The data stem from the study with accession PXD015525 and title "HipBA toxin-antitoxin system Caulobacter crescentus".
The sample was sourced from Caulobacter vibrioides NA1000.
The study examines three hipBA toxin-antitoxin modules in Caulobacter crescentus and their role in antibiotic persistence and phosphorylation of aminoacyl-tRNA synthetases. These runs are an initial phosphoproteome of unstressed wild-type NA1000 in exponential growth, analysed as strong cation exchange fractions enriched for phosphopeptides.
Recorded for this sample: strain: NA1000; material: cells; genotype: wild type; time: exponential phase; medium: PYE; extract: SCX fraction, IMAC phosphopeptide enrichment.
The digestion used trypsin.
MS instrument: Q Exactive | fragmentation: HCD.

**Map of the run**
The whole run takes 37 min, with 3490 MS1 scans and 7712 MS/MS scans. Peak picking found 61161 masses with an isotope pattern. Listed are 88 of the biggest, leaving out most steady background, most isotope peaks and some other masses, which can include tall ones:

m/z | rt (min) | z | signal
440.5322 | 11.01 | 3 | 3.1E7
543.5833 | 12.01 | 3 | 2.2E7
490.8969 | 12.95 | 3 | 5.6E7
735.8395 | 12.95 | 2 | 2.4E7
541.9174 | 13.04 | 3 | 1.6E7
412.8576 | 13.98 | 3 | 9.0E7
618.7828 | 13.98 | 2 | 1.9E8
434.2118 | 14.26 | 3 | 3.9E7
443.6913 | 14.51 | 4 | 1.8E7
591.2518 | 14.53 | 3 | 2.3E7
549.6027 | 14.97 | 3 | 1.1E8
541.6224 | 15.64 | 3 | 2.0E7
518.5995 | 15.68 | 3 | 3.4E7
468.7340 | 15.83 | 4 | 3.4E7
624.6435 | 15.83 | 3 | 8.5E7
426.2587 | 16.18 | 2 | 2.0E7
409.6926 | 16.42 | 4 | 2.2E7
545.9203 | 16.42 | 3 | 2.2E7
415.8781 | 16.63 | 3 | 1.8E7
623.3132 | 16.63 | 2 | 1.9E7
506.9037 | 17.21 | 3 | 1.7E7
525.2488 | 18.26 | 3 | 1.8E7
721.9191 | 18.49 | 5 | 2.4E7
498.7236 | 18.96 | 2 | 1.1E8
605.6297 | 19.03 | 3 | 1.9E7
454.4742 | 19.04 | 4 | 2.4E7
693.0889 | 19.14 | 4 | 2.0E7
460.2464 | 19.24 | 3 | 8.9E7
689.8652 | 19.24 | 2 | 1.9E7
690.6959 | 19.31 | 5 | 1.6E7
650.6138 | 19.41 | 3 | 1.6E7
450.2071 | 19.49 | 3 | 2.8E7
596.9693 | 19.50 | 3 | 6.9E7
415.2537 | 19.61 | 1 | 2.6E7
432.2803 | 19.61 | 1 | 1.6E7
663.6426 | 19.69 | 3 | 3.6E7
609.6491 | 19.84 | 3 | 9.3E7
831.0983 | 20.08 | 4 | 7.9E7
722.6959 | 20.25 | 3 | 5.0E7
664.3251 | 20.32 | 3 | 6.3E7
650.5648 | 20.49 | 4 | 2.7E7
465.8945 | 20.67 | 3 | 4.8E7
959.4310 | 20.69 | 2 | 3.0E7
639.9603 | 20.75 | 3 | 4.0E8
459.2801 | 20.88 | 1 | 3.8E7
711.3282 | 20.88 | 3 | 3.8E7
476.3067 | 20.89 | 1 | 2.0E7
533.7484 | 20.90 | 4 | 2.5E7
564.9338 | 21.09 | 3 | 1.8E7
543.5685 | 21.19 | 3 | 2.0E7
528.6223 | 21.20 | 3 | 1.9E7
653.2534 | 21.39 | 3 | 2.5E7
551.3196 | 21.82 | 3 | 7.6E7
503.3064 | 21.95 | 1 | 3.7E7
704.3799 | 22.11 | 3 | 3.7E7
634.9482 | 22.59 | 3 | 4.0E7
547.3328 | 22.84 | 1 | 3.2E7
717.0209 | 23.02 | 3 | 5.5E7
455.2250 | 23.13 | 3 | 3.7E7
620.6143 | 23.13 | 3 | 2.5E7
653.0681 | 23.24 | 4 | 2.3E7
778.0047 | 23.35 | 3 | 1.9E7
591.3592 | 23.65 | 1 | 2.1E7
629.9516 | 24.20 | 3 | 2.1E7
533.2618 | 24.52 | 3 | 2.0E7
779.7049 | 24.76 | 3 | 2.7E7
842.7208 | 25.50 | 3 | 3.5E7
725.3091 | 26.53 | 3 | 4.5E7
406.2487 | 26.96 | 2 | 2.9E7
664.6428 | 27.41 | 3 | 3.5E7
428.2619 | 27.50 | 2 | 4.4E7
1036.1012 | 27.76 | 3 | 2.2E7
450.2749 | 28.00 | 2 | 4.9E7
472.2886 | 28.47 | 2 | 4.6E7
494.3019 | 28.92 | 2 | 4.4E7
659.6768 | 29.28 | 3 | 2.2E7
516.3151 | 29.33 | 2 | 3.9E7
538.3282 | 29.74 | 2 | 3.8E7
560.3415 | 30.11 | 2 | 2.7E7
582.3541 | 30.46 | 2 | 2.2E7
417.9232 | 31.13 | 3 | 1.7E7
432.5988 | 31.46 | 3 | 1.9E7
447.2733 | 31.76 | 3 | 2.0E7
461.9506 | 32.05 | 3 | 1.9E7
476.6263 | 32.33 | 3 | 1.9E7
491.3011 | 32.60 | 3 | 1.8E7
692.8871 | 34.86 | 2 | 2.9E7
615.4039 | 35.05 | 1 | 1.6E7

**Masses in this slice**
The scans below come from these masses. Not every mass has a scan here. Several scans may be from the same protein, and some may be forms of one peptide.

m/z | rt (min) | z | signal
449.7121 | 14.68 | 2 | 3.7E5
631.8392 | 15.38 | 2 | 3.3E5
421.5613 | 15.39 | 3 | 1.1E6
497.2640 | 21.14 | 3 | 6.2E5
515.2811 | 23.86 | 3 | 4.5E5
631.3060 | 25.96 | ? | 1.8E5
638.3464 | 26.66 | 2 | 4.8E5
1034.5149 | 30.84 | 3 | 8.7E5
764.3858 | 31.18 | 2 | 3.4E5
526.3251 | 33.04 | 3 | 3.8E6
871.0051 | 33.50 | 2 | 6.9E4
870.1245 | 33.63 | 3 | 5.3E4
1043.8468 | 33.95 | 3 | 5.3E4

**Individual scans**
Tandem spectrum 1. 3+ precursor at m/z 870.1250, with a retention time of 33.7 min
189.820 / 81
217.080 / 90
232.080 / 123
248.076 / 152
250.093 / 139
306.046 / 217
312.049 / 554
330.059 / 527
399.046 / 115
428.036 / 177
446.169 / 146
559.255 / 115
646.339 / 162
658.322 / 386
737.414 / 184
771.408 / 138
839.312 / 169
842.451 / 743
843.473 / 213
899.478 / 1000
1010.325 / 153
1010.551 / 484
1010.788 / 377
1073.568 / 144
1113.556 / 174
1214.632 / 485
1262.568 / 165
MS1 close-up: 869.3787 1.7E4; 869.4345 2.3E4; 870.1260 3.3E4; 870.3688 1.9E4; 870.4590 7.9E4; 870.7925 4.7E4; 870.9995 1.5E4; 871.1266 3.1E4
Best match: GAMDALVLGDPALAVTDVGPVIDAEAK
Confidence: 0.90
Protein: Bifunctional protein PutA (putA, A0A0H3C5Q1)
Fragment matches:
217.080 internal TD
446.169 b5
559.255 b6
646.339 y6
658.322 b7
771.408 b8
842.451 y8
899.478 y9
1073.568 y22-NH3²⁺
1113.556 y11
1214.632 y12

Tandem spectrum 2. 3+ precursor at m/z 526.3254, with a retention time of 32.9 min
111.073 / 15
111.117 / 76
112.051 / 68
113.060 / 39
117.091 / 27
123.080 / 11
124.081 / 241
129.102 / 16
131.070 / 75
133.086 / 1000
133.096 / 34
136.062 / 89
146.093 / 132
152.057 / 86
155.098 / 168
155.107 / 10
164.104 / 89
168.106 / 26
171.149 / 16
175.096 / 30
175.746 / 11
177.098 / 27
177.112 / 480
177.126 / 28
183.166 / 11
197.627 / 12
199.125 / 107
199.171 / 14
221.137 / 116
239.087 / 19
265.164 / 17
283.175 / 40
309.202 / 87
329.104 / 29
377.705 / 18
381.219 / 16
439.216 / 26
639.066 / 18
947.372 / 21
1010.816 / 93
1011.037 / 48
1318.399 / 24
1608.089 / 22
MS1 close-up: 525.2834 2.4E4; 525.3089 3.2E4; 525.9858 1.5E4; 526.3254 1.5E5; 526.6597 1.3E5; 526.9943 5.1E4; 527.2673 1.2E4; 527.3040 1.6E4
Best match: IAPAAPKALQRTLAR
Confidence: 0.55
Could also be: something unlisted (0.45)
Protein: DUF2236 domain-containing protein (CA606_02090, A0A290MSB5), if the peptide is right
Fragment matches: nothing assigned

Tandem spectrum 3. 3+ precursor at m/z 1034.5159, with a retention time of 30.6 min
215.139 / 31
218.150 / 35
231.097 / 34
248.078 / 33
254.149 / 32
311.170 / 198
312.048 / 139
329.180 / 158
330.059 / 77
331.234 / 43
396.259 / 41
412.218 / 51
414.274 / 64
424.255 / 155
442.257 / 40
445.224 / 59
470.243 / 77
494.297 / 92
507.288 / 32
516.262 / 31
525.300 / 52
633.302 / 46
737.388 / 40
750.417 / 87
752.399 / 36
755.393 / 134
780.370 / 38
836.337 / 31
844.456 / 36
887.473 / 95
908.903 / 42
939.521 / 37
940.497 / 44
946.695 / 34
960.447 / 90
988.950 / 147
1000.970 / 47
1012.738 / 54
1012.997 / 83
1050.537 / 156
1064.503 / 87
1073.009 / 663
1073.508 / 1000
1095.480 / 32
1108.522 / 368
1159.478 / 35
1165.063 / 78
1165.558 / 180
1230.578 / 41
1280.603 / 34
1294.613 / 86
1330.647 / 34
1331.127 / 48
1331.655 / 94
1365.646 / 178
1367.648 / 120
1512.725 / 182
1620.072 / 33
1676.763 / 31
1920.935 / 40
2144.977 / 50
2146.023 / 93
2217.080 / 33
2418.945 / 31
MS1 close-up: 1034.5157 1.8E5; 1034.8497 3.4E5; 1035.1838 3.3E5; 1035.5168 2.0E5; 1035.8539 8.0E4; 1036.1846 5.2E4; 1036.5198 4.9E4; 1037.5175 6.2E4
Best match: GLGTITTEIAPAGPFYFAEDYHQQYLAK
Confidence: 0.99
Protein: Peptide methionine sulfoxide reductase MsrA 1 (msrA1, Q9A9I6)
Fragment matches:
215.139 internal TI
218.150 y2
231.097 internal TE
311.170 b4-H2O
329.180 b4
331.234 y3
414.274 a5
424.255 b5-H2O
442.257 b5
470.243 internal PAGPF
494.297 y4
525.300 b6-H2O
633.302 internal PAGPFY
750.417 y6
755.393 b8-H2O
887.473 y7
939.521 b10-H2O
960.447 y15²⁺
988.950 y16²⁺
1050.537 y8
1064.503 y18-NH3²⁺
1073.009 y18²⁺
1073.508 y18²⁺ iso1
1108.522 y19²⁺
1165.063 y20²⁺
1165.558 y9
1294.613 y10
1330.647 y23²⁺
1365.646 y11
1512.725 y12
2144.977 y18

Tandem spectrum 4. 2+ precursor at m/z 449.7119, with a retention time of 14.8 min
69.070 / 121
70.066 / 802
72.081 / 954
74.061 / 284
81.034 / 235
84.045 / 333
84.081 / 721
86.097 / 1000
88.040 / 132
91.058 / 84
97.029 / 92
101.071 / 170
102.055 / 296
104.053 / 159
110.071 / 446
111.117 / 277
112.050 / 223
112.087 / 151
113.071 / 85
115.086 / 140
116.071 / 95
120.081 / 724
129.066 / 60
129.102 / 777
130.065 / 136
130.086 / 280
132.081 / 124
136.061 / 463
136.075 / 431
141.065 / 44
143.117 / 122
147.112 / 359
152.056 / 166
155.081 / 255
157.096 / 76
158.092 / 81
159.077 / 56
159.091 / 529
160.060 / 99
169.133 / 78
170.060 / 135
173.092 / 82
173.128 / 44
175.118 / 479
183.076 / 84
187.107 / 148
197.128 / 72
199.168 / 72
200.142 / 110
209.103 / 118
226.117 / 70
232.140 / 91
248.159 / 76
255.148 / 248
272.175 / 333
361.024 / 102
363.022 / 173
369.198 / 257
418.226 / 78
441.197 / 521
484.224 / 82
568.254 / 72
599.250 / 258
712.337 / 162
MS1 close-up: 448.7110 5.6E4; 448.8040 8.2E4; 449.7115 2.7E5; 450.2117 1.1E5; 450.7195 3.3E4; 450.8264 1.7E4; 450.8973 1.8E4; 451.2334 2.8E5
Best match: WLDDHGR
Confidence: 0.99
Protein: Spx/MgsR-related protein (CCNA_01714, A0A0H3CA40)
Fragment matches:
86.097 L/I immonium
88.040 D immonium
110.071 H immonium
112.087 R-NH3 immonium
158.092 y1-NH3
159.091 W immonium
175.118 y1
232.140 y2
272.175 a2
369.198 y3
441.197 p-NH3²⁺
484.224 y4
599.250 y5
712.337 y6

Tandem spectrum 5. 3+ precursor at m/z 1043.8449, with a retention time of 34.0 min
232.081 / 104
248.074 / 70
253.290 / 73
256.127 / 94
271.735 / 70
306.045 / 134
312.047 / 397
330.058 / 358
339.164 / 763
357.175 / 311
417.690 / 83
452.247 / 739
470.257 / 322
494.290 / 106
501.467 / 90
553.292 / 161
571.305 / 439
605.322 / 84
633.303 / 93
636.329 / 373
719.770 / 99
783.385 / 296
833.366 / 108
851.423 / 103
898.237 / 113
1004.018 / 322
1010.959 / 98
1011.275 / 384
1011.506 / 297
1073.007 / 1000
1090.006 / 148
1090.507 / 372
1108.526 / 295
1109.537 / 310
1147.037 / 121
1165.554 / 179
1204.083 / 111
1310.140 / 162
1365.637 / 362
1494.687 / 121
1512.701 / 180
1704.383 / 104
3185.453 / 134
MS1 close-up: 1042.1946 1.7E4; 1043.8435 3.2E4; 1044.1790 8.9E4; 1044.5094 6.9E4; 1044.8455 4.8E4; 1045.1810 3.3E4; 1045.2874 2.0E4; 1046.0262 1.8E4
Best match: (fo)-GLGTITTEIAPAGPFYFAEDYHQQYLAK
Confidence: 0.40
Could also be: something unlisted (0.60)
Protein: Peptide methionine sulfoxide reductase MsrA 1 (msrA1, Q9A9I6), if the peptide is right
Fragment matches:
256.127 b3
339.164 b4-H2O
357.175 b4
452.247 b5-H2O
470.257 b5
494.290 y4
553.292 b6-H2O
571.305 b6
605.322 y5-NH3
633.303 internal PAGPFY
783.385 b8-H2O
1073.007 y18²⁺
1108.526 y19²⁺
1165.554 y9
1365.637 y11
1494.687 y12-H2O
1512.701 y12

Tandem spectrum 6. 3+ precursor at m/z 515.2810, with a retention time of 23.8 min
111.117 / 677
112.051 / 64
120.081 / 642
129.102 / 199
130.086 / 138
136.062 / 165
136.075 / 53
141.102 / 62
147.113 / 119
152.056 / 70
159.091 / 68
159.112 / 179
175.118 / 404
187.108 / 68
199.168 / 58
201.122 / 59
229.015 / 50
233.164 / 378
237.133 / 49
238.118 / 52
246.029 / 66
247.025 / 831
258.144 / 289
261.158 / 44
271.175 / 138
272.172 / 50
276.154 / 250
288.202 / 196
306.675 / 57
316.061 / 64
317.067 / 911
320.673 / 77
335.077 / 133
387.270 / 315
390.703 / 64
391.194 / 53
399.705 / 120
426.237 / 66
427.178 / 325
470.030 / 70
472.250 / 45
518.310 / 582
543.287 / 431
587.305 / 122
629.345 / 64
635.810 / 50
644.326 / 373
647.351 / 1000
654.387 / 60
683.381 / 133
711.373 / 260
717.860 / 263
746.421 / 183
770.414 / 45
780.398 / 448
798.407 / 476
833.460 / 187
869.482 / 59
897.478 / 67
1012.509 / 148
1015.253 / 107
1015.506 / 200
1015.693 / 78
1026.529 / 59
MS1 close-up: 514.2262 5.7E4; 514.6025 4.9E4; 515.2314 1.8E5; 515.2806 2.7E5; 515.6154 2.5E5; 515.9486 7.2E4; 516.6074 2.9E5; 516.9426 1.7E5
Best match: SDRLAPASVEMVLR
Confidence: 0.99
Protein: Uncharacterized protein (CCNA_02395, A0A0H3C9P1)
Fragment matches:
175.118 y1
258.144 internal ASV
271.175 y2-NH3
288.202 y2
320.673 b6²⁺
387.270 y3
390.703 b8-H2O²⁺
391.194 b8-NH3²⁺
399.705 b8²⁺
472.250 b4
518.310 y4
543.287 b5
629.345 y5-H2O
647.351 y5
683.381 a7
711.373 b7
746.421 y6
770.414 a8
780.398 b8-H2O
798.407 b8
833.460 y7
869.482 a9
897.478 b9

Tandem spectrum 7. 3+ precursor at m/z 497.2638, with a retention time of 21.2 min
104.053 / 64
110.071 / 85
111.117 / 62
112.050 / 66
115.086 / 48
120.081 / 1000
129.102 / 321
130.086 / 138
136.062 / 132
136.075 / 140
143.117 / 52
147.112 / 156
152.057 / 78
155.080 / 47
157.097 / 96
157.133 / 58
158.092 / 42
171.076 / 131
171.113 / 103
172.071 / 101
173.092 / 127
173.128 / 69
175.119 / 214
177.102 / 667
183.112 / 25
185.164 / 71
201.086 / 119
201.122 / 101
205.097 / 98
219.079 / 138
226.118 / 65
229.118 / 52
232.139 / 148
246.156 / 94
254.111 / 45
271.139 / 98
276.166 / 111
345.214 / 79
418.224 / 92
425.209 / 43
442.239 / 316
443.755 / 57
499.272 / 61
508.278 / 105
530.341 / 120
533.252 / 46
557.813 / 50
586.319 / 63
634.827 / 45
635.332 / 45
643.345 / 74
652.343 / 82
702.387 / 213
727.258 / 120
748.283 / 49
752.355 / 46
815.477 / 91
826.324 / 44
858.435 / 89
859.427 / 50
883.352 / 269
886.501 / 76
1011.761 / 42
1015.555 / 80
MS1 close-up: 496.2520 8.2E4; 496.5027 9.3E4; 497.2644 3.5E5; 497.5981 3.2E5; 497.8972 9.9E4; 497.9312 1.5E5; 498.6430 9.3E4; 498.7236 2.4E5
Best match: GFNGVEALGDNRIK
Confidence: 0.99
Protein: UDP-N-acetylenolpyruvoylglucosamine reductase (murB, B8H085)
Fragment matches:
120.081 F immonium
129.102 y1-H2O
130.086 y1-NH3
143.117 internal LG-CO
147.112 y1
157.097 internal GV
171.113 internal LG
172.071 internal NG
173.092 internal EA-CO
177.102 a2
201.086 internal EA
201.122 internal VE-CO
205.097 b2
229.118 internal VE
271.139 internal NGV
443.755 y8²⁺
499.272 y9-H2O²⁺
508.278 y9²⁺
530.341 y4
557.813 y10²⁺
586.319 y11²⁺
634.827 y12-NH3²⁺
635.332 y12-NH3²⁺ iso1
643.345 y12²⁺
702.387 y6
815.477 y7
886.501 y8
1015.555 y9

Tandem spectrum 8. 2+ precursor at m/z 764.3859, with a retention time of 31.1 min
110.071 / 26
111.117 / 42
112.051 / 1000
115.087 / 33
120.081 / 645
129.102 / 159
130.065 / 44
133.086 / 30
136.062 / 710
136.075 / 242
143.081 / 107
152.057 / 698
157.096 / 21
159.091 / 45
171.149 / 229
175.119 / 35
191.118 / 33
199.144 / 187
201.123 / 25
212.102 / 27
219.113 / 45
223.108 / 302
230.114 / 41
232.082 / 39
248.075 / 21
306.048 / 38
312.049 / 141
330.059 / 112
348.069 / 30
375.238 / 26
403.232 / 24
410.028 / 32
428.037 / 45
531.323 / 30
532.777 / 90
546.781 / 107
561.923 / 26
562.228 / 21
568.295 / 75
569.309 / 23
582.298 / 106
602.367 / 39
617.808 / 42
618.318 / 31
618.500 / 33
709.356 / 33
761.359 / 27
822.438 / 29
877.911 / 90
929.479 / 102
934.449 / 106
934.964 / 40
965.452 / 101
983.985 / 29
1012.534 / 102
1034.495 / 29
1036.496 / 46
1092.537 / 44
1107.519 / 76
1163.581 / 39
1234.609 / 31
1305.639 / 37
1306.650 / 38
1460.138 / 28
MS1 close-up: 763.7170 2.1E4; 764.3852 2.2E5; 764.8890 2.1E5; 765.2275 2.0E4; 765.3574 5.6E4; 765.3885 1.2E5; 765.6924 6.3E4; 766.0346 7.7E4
Best match: VVGFKPDWYAAAFG
Confidence: 0.99
Protein: Spx/MgsR-related protein (CCNA_01714, A0A0H3CA40)
Fragment matches:
120.081 F immonium
136.075 Y immonium
159.091 W immonium
171.149 a2
199.144 b2
223.108 y2
375.238 a4
403.232 b4
531.323 b5
546.781 b9²⁺
562.228 internal PDWY
582.298 b10²⁺
617.808 b11²⁺
929.479 b8
1092.537 b9
1107.519 y10-H2O
1163.581 b10
1234.609 b11
1305.639 b12
1306.650 b12 iso1

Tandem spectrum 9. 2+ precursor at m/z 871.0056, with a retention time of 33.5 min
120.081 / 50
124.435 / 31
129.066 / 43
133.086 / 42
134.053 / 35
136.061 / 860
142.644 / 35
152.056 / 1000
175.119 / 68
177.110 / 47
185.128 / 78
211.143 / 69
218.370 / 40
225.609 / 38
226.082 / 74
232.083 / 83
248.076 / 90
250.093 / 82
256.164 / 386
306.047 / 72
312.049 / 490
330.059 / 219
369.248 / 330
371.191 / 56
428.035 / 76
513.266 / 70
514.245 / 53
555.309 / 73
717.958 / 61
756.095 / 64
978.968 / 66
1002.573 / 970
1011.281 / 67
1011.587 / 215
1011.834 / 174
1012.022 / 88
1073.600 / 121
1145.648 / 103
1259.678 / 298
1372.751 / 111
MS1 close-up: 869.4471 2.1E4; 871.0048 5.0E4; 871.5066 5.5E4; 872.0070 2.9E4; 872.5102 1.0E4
Best match: ALALIDAAPAGVLATAFR
Confidence: 0.90
Protein: tRNA/rRNA methyltransferase (CCNA_01691, A0A0H3C8K3)
Fragment matches:
120.081 F immonium
175.119 y1
185.128 b2
256.164 b3
369.248 b4
371.191 internal IDAA
1002.573 y10
1073.600 y11
1259.678 y13
1372.751 y14

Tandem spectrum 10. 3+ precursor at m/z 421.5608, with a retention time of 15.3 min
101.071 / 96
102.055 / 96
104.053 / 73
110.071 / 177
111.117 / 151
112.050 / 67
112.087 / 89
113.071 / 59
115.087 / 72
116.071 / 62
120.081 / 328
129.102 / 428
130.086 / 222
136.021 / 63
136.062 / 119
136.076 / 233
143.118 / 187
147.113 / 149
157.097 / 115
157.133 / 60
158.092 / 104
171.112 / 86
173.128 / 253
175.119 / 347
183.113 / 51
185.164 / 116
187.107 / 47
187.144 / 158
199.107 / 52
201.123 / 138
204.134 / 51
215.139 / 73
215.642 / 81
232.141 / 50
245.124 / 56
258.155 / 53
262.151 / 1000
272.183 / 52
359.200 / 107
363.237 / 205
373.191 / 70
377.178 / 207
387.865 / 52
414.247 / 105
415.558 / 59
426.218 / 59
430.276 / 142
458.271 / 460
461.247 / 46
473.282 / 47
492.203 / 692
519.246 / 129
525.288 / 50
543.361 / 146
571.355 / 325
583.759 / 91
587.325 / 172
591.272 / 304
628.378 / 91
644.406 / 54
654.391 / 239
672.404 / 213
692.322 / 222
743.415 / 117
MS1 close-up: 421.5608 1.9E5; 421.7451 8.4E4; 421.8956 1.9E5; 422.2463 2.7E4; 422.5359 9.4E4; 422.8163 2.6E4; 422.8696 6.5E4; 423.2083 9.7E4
Best match: TRTVLTVDDSR
Confidence: 0.99
Protein: Chemotaxis receiver domain protein cheYI (cheYI, A0A0H3C4N9)
Fragment matches:
112.087 R-NH3 immonium
158.092 y1-NH3
173.128 internal TV-CO
175.119 y1
183.113 internal TV-H2O
187.144 internal LT-CO
201.123 internal TV
215.139 internal LT
245.124 y2-NH3
258.155 b2
262.151 y2
359.200 b3
377.178 y3
415.558 p-H2O³⁺
430.276 a4
458.271 b4
492.203 y4
543.361 a5
571.355 b5
591.272 y5
644.406 a6
654.391 b6-H2O
672.404 b6
692.322 y6

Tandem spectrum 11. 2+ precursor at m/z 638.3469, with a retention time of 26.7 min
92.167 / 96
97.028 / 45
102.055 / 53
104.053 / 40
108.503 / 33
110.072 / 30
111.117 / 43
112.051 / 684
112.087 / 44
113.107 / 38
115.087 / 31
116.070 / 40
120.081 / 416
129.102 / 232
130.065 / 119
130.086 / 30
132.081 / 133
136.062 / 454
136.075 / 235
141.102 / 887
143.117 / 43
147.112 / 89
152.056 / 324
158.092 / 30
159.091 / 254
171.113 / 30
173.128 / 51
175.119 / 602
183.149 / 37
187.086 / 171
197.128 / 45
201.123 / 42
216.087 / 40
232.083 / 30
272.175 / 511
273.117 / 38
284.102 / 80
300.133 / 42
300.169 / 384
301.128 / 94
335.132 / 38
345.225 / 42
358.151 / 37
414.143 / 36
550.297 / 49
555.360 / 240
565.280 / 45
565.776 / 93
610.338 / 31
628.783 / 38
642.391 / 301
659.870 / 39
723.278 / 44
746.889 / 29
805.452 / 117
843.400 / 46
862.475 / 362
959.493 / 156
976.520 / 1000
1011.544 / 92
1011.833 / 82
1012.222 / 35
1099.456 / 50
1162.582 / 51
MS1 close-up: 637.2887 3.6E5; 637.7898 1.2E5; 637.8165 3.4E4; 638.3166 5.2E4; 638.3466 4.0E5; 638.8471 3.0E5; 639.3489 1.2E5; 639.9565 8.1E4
Best match: IWNGYSPLGLR
Confidence: 0.99
Protein: Microsomal dipeptidase (CCNA_02832, A0A0H3CAT8)
Fragment matches:
112.087 R-NH3 immonium
136.075 Y immonium
143.117 internal LG-CO
158.092 y1-NH3
159.091 W immonium
171.113 internal LG
175.119 y1
272.175 a2
300.169 b2
301.128 internal WN
335.132 internal NGY
345.225 y3
358.151 internal WNG
555.360 y5
642.391 y6
805.452 y7
862.475 y8
959.493 y9-NH3
976.520 y9

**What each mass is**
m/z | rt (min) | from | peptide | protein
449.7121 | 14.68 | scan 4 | WLDDHGR | Spx/MgsR-related protein (A0A0H3CA40)
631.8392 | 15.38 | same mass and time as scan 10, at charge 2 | TRTVLTVDDSR | cheYI
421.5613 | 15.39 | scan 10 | TRTVLTVDDSR | cheYI
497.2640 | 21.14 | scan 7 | GFNGVEALGDNRIK | murB
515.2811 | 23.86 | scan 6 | SDRLAPASVEMVLR | Uncharacterized protein (A0A0H3C9P1)
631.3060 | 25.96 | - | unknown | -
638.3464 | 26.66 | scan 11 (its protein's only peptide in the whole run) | IWNGYSPLGLR | Microsomal dipeptidase (A0A0H3CAT8) (rests on one peptide)
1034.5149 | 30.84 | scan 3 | GLGTITTEIAPAGPFYFAEDYHQQYLAK | msrA1
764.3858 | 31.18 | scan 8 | VVGFKPDWYAAAFG | Spx/MgsR-related protein (A0A0H3CA40)
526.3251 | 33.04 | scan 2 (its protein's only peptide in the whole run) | IAPAAPKALQRTLAR (uncertain) | DUF2236 domain-containing protein (A0A290MSB5), if the peptide is right (rests on one peptide)
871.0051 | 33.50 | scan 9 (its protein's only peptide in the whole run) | ALALIDAAPAGVLATAFR | tRNA/rRNA methyltransferase (A0A0H3C8K3) (rests on one peptide)
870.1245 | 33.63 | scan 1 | GAMDALVLGDPALAVTDVGPVIDAEAK | putA
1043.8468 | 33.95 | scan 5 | (fo)-GLGTITTEIAPAGPFYFAEDYHQQYLAK (only a guess) | msrA1, if the peptide is right

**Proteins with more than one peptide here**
- Scans 4 and 8: 2 peptides of Spx/MgsR-related protein (CCNA_01714, A0A0H3CA40). These scans cover residues 20-26 and 102-115 of its 115 residues.